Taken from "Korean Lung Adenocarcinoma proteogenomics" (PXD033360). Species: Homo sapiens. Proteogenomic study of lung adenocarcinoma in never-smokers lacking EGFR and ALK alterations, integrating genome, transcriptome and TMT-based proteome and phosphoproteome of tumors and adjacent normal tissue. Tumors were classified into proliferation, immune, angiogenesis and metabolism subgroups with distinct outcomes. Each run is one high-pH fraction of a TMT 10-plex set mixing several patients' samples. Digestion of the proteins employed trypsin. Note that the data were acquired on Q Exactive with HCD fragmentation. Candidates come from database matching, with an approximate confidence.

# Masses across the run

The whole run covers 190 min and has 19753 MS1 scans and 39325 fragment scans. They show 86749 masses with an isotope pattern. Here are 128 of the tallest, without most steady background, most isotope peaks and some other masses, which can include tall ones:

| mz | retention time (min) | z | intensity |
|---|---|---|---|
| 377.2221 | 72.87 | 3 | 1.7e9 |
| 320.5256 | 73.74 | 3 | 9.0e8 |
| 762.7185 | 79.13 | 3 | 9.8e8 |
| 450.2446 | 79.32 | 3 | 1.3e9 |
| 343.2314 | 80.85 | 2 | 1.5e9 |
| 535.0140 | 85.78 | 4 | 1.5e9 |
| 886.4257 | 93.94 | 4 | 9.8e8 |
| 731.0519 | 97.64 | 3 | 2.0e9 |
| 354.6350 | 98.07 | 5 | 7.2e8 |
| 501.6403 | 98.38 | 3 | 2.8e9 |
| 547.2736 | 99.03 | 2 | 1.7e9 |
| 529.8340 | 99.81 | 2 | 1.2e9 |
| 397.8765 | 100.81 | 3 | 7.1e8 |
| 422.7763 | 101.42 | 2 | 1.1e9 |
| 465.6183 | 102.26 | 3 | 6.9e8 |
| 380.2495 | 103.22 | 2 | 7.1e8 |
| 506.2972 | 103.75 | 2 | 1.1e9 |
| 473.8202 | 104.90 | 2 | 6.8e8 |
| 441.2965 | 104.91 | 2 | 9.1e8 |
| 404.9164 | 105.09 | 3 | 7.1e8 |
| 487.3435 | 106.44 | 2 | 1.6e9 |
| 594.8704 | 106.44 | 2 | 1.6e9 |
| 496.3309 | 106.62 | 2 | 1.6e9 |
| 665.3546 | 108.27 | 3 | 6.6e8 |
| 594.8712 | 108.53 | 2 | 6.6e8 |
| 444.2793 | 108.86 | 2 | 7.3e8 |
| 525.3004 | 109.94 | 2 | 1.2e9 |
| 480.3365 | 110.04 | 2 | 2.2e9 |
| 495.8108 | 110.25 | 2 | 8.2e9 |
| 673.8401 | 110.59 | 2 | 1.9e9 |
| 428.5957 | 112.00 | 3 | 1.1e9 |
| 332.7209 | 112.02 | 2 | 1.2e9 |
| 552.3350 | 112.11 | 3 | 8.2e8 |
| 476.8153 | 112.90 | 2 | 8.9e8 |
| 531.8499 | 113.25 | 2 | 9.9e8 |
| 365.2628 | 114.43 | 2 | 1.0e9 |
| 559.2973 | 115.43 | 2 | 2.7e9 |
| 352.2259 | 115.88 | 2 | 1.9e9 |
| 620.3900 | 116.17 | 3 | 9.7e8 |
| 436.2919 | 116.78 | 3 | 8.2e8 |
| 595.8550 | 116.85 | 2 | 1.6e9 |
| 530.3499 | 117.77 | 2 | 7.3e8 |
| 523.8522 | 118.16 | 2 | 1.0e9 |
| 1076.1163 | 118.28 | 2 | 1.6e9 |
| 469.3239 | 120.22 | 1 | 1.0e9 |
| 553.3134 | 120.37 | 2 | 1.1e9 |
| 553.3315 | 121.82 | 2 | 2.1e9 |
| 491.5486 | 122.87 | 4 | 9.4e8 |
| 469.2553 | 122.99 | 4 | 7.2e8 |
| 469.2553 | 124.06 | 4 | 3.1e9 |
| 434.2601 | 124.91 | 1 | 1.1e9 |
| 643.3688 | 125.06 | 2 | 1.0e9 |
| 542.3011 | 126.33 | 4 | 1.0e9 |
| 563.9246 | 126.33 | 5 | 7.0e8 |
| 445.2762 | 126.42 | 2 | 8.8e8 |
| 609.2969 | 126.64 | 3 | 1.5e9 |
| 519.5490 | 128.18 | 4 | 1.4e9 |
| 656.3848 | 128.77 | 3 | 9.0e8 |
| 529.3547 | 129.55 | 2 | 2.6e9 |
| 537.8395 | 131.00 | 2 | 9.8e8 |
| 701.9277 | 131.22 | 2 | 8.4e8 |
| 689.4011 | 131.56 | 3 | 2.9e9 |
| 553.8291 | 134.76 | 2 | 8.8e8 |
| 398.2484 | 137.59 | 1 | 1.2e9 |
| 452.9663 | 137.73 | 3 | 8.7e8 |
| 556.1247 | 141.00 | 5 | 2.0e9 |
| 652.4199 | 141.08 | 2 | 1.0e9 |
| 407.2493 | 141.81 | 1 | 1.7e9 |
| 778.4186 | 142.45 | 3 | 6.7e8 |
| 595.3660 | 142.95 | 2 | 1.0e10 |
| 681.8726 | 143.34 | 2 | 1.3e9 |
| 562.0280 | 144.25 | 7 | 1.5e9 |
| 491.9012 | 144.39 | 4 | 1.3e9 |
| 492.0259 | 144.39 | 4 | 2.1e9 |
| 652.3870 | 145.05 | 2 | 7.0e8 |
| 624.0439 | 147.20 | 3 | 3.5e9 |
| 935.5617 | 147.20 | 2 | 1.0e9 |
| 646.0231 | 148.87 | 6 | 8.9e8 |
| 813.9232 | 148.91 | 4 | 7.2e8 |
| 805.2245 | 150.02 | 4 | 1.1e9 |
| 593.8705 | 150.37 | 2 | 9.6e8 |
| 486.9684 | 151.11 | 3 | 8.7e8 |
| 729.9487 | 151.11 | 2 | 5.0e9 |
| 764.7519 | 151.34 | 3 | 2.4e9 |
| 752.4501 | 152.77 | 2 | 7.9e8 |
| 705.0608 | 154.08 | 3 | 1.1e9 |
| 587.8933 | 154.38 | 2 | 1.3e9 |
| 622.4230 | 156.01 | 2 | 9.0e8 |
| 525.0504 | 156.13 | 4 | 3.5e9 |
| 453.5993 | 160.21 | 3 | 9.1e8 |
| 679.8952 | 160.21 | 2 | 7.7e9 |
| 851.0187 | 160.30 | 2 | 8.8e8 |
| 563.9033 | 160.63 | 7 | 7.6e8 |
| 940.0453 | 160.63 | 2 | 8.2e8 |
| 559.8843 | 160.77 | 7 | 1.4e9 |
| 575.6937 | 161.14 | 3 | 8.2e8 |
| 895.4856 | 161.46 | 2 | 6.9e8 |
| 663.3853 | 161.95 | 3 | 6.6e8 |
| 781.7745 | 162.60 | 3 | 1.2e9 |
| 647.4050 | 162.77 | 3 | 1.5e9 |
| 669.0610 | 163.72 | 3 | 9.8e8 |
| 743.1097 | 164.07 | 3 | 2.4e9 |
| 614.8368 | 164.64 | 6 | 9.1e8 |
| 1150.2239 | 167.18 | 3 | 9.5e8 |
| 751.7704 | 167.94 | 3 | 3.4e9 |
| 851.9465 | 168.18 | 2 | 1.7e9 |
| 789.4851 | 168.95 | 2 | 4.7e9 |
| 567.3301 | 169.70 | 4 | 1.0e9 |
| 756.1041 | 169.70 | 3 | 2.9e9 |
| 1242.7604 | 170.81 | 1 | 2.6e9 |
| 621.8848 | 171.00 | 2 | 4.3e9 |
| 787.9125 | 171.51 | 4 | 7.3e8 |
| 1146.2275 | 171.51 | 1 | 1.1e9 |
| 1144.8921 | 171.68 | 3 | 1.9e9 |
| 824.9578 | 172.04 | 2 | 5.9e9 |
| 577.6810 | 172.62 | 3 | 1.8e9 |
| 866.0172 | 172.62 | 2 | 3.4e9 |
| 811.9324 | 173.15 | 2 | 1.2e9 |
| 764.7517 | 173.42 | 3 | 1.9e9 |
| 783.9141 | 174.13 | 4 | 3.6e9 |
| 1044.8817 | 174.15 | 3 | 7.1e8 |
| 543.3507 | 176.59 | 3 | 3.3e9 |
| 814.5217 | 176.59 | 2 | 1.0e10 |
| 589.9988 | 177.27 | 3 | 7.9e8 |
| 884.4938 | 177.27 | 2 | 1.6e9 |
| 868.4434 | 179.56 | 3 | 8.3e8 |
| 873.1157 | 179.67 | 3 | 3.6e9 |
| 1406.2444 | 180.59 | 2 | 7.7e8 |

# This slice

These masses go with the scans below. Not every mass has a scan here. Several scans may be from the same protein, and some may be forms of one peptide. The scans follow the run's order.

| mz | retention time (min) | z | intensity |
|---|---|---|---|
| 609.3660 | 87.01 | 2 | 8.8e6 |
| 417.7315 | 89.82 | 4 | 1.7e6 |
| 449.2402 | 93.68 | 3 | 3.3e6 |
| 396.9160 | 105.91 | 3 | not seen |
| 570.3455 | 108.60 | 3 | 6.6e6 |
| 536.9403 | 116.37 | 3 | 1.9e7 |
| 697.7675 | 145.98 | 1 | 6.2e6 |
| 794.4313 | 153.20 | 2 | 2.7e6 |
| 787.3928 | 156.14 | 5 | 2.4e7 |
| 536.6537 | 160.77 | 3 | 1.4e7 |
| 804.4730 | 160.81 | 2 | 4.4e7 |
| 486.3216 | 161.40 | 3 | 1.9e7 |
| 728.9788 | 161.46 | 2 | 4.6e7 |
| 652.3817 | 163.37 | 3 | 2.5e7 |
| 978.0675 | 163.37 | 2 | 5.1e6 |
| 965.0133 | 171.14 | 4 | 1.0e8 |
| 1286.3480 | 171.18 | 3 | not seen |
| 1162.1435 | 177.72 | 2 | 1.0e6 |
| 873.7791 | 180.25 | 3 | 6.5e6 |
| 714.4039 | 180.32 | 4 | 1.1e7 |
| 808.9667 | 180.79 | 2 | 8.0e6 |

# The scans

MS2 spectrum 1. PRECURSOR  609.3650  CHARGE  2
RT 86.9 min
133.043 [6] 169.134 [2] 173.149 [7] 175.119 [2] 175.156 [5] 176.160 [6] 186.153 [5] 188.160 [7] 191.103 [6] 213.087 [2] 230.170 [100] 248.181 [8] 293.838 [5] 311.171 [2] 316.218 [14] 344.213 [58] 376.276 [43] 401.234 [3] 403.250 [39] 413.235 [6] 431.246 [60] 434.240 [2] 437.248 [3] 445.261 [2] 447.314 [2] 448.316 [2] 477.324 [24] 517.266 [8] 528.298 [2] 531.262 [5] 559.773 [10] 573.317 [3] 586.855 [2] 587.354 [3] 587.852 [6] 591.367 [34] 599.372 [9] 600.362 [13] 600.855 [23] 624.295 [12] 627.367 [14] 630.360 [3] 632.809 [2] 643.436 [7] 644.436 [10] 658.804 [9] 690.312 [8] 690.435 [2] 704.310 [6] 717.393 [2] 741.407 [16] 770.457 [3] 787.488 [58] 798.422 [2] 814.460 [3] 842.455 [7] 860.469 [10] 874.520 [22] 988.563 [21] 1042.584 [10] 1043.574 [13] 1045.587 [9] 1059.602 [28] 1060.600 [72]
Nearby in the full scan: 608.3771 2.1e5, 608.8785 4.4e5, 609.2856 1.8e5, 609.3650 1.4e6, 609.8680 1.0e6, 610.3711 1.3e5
Explained peaks:
230.17 tag ion
431.25 b2
787.49 y5
344.21 b1
376.28 y1
403.25 a2
591.37 y3
477.32 y2
600.86 prec-NH3++
874.52 y6
741.41 b5
627.37 b4
316.22 a1
600.36 prec-H2O++
599.37 a4
842.46 b6
413.24 b2-H2O
814.46 a6
770.46 y5-NH3
528.30 b3
690.44 y4
311.17 PVN internal
Peptide matches:
  [+229.1629]-NSPVNTK[+229.1629] 99%
Protein: Actin-related protein 2/3 complex subunit 5-like protein (ARPC5L, Q9BPX5)

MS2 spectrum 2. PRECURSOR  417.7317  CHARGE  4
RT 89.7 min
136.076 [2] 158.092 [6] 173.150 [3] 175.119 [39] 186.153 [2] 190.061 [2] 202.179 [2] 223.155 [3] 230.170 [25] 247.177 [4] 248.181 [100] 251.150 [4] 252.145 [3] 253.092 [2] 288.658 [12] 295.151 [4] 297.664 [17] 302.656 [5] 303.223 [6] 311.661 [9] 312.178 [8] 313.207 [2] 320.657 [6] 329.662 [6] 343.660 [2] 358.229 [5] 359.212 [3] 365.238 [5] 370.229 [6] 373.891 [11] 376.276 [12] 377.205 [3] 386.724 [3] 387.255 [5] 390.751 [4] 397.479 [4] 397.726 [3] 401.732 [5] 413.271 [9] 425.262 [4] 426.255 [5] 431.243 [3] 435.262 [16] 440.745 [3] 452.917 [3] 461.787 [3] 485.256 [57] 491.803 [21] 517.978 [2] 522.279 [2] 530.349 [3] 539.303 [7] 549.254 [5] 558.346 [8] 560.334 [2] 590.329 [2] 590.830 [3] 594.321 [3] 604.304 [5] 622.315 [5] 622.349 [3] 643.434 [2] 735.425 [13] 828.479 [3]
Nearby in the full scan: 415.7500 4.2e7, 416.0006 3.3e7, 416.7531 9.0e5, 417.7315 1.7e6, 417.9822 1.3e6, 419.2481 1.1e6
Explained peaks: none
Peptide matches: unassigned

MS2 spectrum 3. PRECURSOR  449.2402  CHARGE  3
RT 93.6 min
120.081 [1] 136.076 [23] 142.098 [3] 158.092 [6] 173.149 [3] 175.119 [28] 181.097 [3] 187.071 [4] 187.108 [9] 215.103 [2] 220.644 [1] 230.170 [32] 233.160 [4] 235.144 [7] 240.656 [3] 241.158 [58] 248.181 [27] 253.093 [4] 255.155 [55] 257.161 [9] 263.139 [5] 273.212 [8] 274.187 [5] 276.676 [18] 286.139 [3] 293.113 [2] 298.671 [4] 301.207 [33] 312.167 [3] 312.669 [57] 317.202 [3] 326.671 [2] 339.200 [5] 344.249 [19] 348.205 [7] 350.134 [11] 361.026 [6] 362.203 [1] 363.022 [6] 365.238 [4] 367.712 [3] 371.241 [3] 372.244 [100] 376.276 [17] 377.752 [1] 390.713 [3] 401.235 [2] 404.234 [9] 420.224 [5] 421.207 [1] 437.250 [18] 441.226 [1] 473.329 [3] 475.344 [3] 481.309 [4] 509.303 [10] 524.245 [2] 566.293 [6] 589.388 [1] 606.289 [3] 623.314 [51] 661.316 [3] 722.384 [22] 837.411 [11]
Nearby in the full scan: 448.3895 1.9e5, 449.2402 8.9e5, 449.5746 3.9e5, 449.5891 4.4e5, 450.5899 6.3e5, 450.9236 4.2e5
Explained peaks:
372.24 b2
312.67 b4++
255.16 b3++
623.31 y5
301.21 b1
230.17 tag ion
175.12 y1
136.08 Imm-Y
722.38 y6
344.25 a2
437.25 y3
350.13 GEY internal
837.41 y7
509.30 b3
257.16 y2-NH3
187.11 DV-CO internal
273.21 a1
235.14 YV-CO internal
158.09 y1-NH3
566.29 y4
420.22 y3-NH3
274.19 y2
263.14 YV internal
187.07 GE internal
481.31 a3
253.09 HD internal
286.14 VGE internal
390.71 b6++
606.29 y5-NH3
215.10 DV internal
293.11 EY internal
362.20 b5++
Peptide matches:
  [+229.1629]-AAHDVGEYVR 99%
Protein: V-type proton ATPase subunit H (ATP6V1H, Q9UI12)

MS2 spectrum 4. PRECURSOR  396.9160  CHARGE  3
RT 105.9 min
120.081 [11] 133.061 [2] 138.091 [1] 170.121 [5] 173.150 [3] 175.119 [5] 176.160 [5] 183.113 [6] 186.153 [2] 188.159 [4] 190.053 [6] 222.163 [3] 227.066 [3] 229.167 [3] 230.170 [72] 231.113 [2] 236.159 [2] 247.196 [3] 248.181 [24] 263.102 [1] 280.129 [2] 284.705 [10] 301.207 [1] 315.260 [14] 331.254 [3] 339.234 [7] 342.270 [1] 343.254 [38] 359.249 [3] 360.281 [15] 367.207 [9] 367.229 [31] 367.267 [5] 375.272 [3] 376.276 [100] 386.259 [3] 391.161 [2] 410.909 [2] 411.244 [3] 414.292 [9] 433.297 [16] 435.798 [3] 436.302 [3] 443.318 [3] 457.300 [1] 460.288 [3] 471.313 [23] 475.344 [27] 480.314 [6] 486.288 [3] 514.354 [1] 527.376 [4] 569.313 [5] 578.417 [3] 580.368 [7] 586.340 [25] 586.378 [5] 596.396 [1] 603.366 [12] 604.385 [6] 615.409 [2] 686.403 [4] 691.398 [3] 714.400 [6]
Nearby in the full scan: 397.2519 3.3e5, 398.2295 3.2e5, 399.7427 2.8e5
Explained peaks: none
Peptide matches: unidentified

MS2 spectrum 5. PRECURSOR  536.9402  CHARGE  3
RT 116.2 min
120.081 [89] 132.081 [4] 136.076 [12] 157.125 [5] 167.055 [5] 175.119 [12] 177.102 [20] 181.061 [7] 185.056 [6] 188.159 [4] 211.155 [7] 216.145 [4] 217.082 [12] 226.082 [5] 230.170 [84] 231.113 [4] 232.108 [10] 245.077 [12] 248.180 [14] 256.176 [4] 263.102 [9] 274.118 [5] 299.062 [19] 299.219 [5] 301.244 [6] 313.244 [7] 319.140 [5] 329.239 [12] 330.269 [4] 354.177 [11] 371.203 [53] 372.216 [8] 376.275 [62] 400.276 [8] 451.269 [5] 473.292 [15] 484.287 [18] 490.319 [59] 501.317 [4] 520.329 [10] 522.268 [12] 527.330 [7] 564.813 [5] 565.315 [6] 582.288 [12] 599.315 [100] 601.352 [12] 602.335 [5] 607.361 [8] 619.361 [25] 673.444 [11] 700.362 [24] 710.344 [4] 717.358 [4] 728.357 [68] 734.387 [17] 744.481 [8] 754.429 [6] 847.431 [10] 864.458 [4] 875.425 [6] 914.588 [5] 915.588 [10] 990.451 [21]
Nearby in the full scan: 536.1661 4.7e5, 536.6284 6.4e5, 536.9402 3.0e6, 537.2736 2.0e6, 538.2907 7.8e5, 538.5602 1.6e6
Explained peaks:
599.32 b5
120.08 b2-NH3++
230.17 tag ion
728.36 b6
376.28 y1
490.32 y2
371.20 b3
619.36 y3
700.36 a6
990.45 b8
177.10 b3-H2O++
484.29 b4
734.39 y4
473.29 y2-NH3
601.35 y3-H2O
582.29 b5-NH3
245.08 DE internal
217.08 DE-CO internal
354.18 b3-NH3
847.43 a7
263.10 FD internal
875.43 b7
602.34 y3-NH3
256.18 b2
717.36 y4-NH3
710.34 b6-H2O
Peptide matches:
  RVDIDEFDENK[+229.1629] 99%
Protein: Actin-related protein 2/3 complex subunit 5-like protein (ARPC5L, Q9BPX5)

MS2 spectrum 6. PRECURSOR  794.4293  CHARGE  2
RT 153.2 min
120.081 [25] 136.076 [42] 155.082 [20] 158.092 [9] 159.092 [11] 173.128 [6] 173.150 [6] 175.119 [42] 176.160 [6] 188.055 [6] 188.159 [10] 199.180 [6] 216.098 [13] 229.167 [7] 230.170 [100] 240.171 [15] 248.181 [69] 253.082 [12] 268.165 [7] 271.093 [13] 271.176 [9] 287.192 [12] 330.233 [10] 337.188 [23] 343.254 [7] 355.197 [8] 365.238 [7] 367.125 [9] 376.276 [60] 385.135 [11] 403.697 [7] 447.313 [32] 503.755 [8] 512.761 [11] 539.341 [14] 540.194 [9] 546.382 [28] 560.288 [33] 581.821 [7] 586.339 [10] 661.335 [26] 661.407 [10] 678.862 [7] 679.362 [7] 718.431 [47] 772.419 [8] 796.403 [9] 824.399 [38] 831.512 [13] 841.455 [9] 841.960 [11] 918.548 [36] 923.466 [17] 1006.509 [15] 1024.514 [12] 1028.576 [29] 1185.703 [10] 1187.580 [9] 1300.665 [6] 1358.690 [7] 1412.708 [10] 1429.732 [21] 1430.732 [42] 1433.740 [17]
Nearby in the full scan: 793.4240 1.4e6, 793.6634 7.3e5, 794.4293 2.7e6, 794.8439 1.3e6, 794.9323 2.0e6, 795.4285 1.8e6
Explained peaks:
230.17 tag ion
136.08 Imm-Y
175.12 y1
824.40 b6
560.29 b4
1028.58 y8
661.34 b5
923.47 b7
1006.51 b8-H2O
1024.51 b8
287.19 b1
330.23 a2
271.18 y2-NH3
158.09 y1-NH3
796.40 a6
1187.58 b9
1300.67 b10
Peptide matches:
  [+229.1629]-GASDTYVTYLIR 99%
Protein: Receptor-type tyrosine-protein phosphatase eta (PTPRJ, Q12913)

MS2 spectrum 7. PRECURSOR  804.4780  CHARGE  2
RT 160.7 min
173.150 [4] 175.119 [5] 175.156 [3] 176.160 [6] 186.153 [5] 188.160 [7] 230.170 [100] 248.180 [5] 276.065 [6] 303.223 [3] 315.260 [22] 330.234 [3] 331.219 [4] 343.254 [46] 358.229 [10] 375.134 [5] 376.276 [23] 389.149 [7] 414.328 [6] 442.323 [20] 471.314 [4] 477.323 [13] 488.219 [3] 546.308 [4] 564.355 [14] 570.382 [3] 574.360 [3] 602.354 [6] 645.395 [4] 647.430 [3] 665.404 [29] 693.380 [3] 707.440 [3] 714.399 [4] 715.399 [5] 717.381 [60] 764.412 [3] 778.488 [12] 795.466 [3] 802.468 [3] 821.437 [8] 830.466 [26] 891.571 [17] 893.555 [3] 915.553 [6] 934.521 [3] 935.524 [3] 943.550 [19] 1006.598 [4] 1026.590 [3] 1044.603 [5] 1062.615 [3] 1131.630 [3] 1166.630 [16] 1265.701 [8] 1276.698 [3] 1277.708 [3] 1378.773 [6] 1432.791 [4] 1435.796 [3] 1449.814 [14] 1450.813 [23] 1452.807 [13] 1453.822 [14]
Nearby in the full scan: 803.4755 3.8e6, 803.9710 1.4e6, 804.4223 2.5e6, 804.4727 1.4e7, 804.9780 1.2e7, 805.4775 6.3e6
Explained peaks:
230.17 tag ion
717.38 b4
343.25 b1
665.40 y4
830.47 b5
376.28 y1
315.26 a1
442.32 b2
943.55 b6
891.57 y6
1166.63 y8
564.36 y3
477.32 y2
778.49 y5
1265.70 y9
389.15 C[+57.0215]DL internal
915.55 a6
414.33 a2
276.07 C[+57.0215]D internal
602.35 b3
1044.60 b7
375.13 VC[+57.0215]D internal
1006.60 y7
1026.59 b7-H2O
488.22 VC[+57.0215]DL internal
802.47 a5
574.36 a3
1131.63 b8
795.47 prec-H2O++
Peptide matches:
  [+229.1629]-LVC[+57.0215]DLITSTK[+229.1629] 99%
Protein: Inositol 1,4,5-trisphosphate-gated calcium channel ITPR3 (ITPR3, Q14573)
Probable co-eluting peptide: [+229.1629]-TTNFAGILSQGLR [z=2] - y1 175.12, b3 546.31, b4 693.38, b5 764.41, b6 821.44, b7 934.52, y12 1276.70

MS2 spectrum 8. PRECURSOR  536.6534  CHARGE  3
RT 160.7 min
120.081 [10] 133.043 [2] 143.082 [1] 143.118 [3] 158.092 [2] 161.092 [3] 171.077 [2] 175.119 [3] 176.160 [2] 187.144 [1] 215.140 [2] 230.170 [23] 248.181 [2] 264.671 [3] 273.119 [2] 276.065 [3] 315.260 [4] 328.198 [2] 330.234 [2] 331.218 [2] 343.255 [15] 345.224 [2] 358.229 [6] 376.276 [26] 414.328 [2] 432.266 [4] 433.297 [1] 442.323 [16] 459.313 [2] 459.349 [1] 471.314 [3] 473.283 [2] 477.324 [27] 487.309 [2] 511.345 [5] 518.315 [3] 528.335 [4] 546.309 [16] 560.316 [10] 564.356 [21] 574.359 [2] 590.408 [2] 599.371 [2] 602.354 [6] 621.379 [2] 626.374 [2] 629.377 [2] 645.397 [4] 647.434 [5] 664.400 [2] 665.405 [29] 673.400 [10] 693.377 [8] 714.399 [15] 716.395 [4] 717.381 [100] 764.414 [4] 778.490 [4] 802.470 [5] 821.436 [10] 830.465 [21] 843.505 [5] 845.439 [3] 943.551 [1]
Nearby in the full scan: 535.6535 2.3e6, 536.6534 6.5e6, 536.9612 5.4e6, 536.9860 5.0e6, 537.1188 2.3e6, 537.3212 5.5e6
Same neutral mass as scan 7, in a different charge state and at about the same time. The peaks in common include scan 7's b4, b5, b6, y1, y2, y3, y4 and y5.
Explained peaks:
717.38 b4
665.41 y4
477.32 y2
376.28 y1
230.17 tag ion
564.36 y3
830.47 b5
442.32 b2
343.26 b1
602.35 b3
802.47 a5
315.26 a1
778.49 y5
276.07 C[+57.0215]D internal
574.36 a3
414.33 a2
459.31 y2-H2O
133.04 Imm-C(cam)
215.14 IT internal
943.55 b6
187.14 IT-CO internal
Peptide matches:
  [+229.1629]-LVC[+57.0215]DLITSTK[+229.1629] 99%
Protein: Inositol 1,4,5-trisphosphate-gated calcium channel ITPR3 (ITPR3, Q14573)
Probable co-eluting peptide: [+229.1629]-TTNFAGILSQGLR [z=3] - y1 175.12, y3 345.22, b2 432.27, y4 473.28, b3 546.31, y5 560.32, y6 673.40, b4 693.38, b5 764.41, b6 821.44, y8 843.51

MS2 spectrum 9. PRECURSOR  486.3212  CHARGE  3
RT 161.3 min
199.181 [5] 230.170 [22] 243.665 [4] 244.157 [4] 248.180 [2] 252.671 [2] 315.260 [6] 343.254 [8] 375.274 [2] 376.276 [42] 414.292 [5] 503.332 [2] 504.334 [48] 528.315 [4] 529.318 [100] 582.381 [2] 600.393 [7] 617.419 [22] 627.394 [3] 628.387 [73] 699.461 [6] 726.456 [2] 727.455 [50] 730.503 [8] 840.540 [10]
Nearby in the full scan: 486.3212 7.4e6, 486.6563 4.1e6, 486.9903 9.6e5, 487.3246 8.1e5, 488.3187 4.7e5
Explained peaks:
529.32 b3
628.39 b4
727.46 b5
504.33 y2
376.28 y1
230.17 tag ion
617.42 y3
840.54 b6
730.50 y4
343.25 b1
600.39 y3-NH3
699.46 a5
315.26 a1
414.29 b2
244.16 y2-NH3++
252.67 y2++
Peptide matches:
  [+229.1629]-IADVVLLQK[+229.1629] 99%
Protein: Inositol 1,4,5-trisphosphate-gated calcium channel ITPR3 (ITPR3, Q14573)

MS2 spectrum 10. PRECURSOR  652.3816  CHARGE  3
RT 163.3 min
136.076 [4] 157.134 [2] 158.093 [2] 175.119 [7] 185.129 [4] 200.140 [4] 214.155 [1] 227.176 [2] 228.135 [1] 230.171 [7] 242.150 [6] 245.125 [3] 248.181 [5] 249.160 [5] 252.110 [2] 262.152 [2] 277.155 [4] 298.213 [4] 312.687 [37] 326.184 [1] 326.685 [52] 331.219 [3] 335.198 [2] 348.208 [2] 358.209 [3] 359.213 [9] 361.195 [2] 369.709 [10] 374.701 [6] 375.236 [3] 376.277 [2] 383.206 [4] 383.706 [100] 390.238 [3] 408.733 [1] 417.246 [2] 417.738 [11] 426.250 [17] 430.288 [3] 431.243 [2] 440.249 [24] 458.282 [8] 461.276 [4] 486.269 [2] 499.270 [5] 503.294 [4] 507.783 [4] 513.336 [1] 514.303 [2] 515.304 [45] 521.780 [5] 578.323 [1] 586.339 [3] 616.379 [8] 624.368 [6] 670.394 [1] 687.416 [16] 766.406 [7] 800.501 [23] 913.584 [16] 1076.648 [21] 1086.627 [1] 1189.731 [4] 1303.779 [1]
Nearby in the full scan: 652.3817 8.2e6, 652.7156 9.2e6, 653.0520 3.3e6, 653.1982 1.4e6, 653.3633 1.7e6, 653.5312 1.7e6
Explained peaks:
383.71 b5++
326.69 b4++
515.30 b3
440.25 b6++
800.50 y7
1076.65 y9
913.58 y8
687.42 y6
359.21 b1
616.38 y5
458.28 b2
175.12 y1
766.41 b5
230.17 tag ion
242.15 LQ internal
374.70 b5-H2O++
521.78 b7++
249.16 IY-CO internal
200.14 NI-CO internal
461.28 YILA internal
298.21 ILA internal
136.08 Imm-Y
503.29 y4
185.13 LA internal
277.16 IY internal
1189.73 y10
375.24 y3
245.13 y2-NH3
358.21 y3-NH3
331.22 a1
430.29 a2
390.24 IYI internal
158.09 y1-NH3
262.15 y2
252.11 HN internal
227.18 IL internal
431.24 b6-H2O++
486.27 y4-NH3
157.13 LA-CO internal
228.14 NI internal
578.32 b8++
1303.78 y11
214.16 LQ-CO internal
Peptide matches:
  [+229.1629]-EVGHNIYILALQLSR 99%
Protein: Inositol 1,4,5-trisphosphate-gated calcium channel ITPR3 (ITPR3, Q14573)

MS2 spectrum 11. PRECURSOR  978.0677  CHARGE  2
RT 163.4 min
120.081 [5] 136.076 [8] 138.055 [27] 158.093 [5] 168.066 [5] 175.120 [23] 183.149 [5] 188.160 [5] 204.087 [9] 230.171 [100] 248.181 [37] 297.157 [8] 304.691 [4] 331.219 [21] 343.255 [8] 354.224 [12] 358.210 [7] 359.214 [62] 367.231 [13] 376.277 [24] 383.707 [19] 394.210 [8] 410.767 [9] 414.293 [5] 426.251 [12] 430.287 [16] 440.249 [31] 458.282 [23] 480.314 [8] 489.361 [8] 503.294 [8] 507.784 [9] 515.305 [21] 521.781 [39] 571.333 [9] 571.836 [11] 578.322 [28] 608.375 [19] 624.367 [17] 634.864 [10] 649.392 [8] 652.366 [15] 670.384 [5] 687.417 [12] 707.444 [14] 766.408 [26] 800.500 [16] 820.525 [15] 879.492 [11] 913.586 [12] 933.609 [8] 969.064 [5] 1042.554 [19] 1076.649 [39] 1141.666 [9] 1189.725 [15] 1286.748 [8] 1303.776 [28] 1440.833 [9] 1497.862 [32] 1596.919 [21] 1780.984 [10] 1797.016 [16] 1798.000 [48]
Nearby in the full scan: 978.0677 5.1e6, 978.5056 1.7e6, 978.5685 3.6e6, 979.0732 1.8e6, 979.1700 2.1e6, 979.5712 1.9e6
Same neutral mass as scan 10, in a different charge state and at about the same time. Shared peaks include scan 10's y1, y4, y6, y7, y8, y9, y10 and y11.
Explained peaks:
230.17 tag ion
359.21 b1
521.78 b7++
1076.65 y9
1497.86 y13
578.32 b8++
1303.78 y11
766.41 b5
175.12 y1
458.28 b2
1596.92 y14
515.31 b3
331.22 a1
1042.55 b7
624.37 a4
430.29 a2
800.50 y7
1189.73 y10
652.37 b4
687.42 y6
913.59 y8
879.49 b6
634.86 b9++
1440.83 y12
1286.75 y11-NH3
503.29 y4
136.08 Imm-Y
358.21 y3-NH3
670.38 b10++
158.09 y1-NH3
969.06 prec-H2O++
Peptide matches:
  [+229.1629]-EVGHNIYILALQLSR 99%
Protein: Inositol 1,4,5-trisphosphate-gated calcium channel ITPR3 (ITPR3, Q14573)

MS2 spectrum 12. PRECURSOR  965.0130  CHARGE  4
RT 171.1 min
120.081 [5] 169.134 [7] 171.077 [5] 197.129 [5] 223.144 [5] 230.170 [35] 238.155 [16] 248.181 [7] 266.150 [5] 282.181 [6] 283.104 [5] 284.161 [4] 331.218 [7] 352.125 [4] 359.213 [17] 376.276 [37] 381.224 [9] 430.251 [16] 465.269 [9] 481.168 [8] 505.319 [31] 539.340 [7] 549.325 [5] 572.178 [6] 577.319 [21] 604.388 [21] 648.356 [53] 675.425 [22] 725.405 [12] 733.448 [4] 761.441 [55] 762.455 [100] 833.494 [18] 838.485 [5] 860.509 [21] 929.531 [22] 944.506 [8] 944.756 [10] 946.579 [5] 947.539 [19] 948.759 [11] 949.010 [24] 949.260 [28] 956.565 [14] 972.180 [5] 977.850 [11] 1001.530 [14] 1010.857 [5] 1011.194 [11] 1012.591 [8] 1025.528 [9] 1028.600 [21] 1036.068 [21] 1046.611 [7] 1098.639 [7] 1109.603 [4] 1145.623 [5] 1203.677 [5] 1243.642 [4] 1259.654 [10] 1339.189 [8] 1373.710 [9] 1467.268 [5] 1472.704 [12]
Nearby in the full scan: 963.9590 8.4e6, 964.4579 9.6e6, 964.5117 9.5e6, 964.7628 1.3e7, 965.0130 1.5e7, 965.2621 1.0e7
Explained peaks:
762.46 y5
761.44 b5
648.36 b4
376.28 y1
230.17 tag ion
505.32 y2
949.26 prec-CH4SO++++ 2nd isotope
949.01 prec-CH4SO++++ isotope
675.43 y4
929.53 b7-H2O
604.39 y3
1036.07 b17++
577.32 b3
1028.60 b8-H2O
860.51 b6
947.54 b7
833.49 y6
359.21 b1
430.25 b2
948.76 prec-CH4SO++++
1259.65 b21++
169.13 VP-CO internal
331.22 a1
1046.61 b8
197.13 VP internal
266.15 SVP-H2O internal
549.33 a3
1203.68 y10-CH4SO
946.58 y7
120.08 Imm-F
284.16 SVP internal
733.45 a5
1109.60 b18++
Peptide matches:
  [+229.1629]-EAFAIVSVPVSEIRDLDFANDASSM[+15.9949]LASAVEK[+229.1629] at M+1 95%
Protein: Inositol 1,4,5-trisphosphate-gated calcium channel ITPR3 (ITPR3, Q14573)

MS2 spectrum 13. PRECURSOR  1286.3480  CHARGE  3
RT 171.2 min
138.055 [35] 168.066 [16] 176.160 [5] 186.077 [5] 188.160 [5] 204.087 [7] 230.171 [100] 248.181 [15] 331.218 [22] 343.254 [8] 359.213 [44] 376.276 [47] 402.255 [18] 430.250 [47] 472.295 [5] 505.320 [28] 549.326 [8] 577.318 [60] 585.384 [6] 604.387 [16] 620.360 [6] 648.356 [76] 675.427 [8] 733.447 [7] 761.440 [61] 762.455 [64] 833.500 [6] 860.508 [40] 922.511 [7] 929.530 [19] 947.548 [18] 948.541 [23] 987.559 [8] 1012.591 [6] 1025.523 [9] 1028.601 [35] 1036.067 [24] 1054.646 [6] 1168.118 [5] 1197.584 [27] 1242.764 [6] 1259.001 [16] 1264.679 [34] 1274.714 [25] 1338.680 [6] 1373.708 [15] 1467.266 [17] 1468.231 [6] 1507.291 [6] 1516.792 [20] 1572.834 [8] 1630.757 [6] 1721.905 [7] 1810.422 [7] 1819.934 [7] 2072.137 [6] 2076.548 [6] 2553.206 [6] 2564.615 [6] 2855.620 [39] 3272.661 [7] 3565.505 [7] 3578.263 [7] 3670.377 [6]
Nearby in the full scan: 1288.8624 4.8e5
Explained peaks:
230.17 tag ion
648.36 b4
762.46 y5
761.44 b5
577.32 b3
376.28 y1
430.25 b2
359.21 b1
860.51 b6
1028.60 b8-H2O
1264.68 prec-CH4SO+++
505.32 y2
1274.71 y11-CH4SO
1036.07 b17++
331.22 a1
929.53 b7-H2O
947.55 b7
402.26 a2
604.39 y3
675.43 y4
549.33 a3
733.45 a5
833.50 y6
1338.68 b23++
620.36 a4
Peptide matches:
  [+229.1629]-EAFAIVSVPVSEIRDLDFANDASSM[+15.9949]LASAVEK[+229.1629] at M+1 90%
Protein: Inositol 1,4,5-trisphosphate-gated calcium channel ITPR3 (ITPR3, Q14573)

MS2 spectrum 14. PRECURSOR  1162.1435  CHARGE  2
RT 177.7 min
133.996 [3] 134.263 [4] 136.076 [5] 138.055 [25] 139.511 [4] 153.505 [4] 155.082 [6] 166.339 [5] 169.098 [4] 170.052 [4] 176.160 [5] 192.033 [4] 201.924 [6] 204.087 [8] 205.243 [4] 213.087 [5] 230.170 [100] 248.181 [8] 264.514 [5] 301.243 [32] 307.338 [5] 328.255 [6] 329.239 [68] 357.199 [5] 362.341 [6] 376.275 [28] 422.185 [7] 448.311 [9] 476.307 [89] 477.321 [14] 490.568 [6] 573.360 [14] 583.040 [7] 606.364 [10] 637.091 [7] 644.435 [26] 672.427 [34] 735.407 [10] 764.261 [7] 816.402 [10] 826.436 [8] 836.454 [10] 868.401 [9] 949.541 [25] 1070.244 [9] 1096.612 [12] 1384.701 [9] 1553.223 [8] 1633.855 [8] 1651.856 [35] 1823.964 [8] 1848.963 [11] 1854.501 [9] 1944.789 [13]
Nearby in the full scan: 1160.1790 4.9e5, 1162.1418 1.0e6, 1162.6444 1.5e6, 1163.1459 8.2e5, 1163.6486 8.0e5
Explained peaks:
230.17 tag ion
476.31 b2
329.24 b1
1651.86 y12
672.43 b4
301.24 a1
376.28 y1
644.44 a4
949.54 y6
573.36 b3
477.32 y2
1096.61 y7
606.36 y3
735.41 y4
836.45 y5
1384.70 y9
448.31 a2
1633.86 y12-H2O
826.44 y12++
155.08 PG internal
Peptide matches:
  [+229.1629]-VFPVPGIC[+57.0215]QFLTEETK[+229.1629] 99%
Protein: Inositol 1,4,5-trisphosphate-gated calcium channel ITPR3 (ITPR3, Q14573)

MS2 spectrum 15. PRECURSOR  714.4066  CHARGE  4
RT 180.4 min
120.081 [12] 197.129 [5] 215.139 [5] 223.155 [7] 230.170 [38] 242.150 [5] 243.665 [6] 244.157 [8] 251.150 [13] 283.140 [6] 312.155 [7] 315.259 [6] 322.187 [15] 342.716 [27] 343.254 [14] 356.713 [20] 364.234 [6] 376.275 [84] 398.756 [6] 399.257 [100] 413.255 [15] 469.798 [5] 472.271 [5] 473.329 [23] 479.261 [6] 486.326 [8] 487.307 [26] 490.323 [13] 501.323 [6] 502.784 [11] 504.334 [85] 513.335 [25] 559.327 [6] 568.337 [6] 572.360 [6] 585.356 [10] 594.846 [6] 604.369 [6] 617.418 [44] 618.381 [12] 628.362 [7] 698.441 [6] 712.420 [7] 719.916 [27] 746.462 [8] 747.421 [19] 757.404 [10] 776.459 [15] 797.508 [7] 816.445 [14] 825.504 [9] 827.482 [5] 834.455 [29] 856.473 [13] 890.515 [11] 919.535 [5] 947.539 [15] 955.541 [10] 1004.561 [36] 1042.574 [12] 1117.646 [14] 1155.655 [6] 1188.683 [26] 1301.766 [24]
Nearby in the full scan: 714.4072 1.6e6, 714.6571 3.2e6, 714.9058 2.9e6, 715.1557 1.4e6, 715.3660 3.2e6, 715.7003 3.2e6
Explained peaks:
504.33 y2
376.28 y1
617.42 y3
230.17 tag ion
1004.56 b7
834.46 b5
719.92 b11++
1188.68 b9
487.31 y2-NH3
1301.77 b10
747.42 b4
322.19 AIH internal
947.54 b6
776.46 b12++
1117.65 b8
816.45 b5-H2O
343.25 b1
490.32 b2
251.15 IH internal
618.38 b3
120.08 Imm-F
890.52 b14++
746.46 y4
486.33 y2-H2O
244.16 y2-NH3++
223.16 IH-CO internal
364.23 IHL internal
479.26 HLLD internal
315.26 a1
472.27 y6-H2O++
242.15 IQ internal
Peptide matches:
  [+229.1629]-IFQESIGLAIHLLDGGNTEIQK[+229.1629] 99%
Protein: Inositol 1,4,5-trisphosphate-gated calcium channel ITPR3 (ITPR3, Q14573)

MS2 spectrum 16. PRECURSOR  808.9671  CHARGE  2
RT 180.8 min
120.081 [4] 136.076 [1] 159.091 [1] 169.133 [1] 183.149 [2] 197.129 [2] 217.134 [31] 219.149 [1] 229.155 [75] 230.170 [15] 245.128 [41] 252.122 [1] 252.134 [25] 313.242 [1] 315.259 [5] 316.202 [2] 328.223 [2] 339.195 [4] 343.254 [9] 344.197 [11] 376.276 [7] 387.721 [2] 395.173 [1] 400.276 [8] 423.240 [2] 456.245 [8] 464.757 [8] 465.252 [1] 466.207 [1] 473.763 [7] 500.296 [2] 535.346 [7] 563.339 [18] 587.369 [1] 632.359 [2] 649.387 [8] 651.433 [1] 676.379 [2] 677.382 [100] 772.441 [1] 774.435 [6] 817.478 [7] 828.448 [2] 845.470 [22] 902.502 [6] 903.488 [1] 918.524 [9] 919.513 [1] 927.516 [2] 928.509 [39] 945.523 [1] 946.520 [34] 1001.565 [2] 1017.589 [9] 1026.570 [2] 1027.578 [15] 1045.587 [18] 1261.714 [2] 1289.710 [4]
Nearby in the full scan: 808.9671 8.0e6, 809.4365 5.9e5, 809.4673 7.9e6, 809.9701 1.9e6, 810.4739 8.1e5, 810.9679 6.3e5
Explained peaks:
677.38 b4
229.16 y2
245.13 PF internal
928.51 b7-H2O
946.52 b7
217.13 PF-CO internal
845.47 b6
1045.59 b8
563.34 b3
1027.58 b8-H2O
230.17 tag ion
344.20 VPF internal
1017.59 a8
918.52 a7
343.25 b1
400.28 b2
649.39 a4
817.48 a6
535.35 a3
774.44 b5
315.26 a1
120.08 Imm-F
1289.71 b10
828.45 b6-NH3
197.13 VP internal
1261.71 a10
328.22 y3
136.08 Imm-Y
169.13 VP-CO internal
Peptide matches:
  [+229.1629]-IGYNPATVPFVPI 99%
Protein: Elongation factor 1-alpha 2 (EEF1A2, Q05639)

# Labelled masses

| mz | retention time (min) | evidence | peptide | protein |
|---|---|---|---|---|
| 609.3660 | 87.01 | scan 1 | [+229.1629]-NSPVNTK[+229.1629] | ARPC5L |
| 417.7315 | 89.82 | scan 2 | no label | - |
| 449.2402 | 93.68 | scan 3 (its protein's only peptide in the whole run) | [+229.1629]-AAHDVGEYVR | ATP6V1H (rests on one peptide) |
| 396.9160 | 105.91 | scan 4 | no label | - |
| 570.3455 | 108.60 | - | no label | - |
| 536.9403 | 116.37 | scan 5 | RVDIDEFDENK[+229.1629] | ARPC5L |
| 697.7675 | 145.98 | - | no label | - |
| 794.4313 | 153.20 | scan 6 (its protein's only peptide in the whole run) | [+229.1629]-GASDTYVTYLIR | PTPRJ (rests on one peptide) |
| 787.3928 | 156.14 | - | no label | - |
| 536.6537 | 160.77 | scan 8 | [+229.1629]-LVC[+57.0215]DLITSTK[+229.1629] | ITPR3 |
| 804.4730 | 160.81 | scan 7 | [+229.1629]-LVC[+57.0215]DLITSTK[+229.1629] | ITPR3 |
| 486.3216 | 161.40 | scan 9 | [+229.1629]-IADVVLLQK[+229.1629] | ITPR3 |
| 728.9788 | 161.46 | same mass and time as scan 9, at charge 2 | [+229.1629]-IADVVLLQK[+229.1629] | ITPR3 |
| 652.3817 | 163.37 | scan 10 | [+229.1629]-EVGHNIYILALQLSR | ITPR3 |
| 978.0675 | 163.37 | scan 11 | [+229.1629]-EVGHNIYILALQLSR | ITPR3 |
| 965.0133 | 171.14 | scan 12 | [+229.1629]-EAFAIVSVPVSEIRDLDFANDASSM[+15.9949]LASAVEK[+229.1629] at M+1 | ITPR3 |
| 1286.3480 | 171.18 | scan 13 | [+229.1629]-EAFAIVSVPVSEIRDLDFANDASSM[+15.9949]LASAVEK[+229.1629] at M+1 | ITPR3 |
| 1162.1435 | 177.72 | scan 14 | [+229.1629]-VFPVPGIC[+57.0215]QFLTEETK[+229.1629] | ITPR3 |
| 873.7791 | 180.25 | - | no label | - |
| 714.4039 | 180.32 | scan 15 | [+229.1629]-IFQESIGLAIHLLDGGNTEIQK[+229.1629] | ITPR3 |
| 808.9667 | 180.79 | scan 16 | [+229.1629]-IGYNPATVPFVPI | EEF1A2 |

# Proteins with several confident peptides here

- Scans 1 and 5: 2 peptides of Actin-related protein 2/3 complex subunit 5-like protein (ARPC5L, Q9BPX5). These scans cover residues 12-22 and 63-69 of its 153 residues.
- Scans 7, 8, 9, 10, 11, 12, 13, 14 and 15: 6 peptides of Inositol 1,4,5-trisphosphate-gated calcium channel ITPR3 (ITPR3, Q14573). These scans cover residues 84-92, 427-458, 1736-1745, 1749-1770, 2048-2062 and 2137-2152 of its 2671 residues.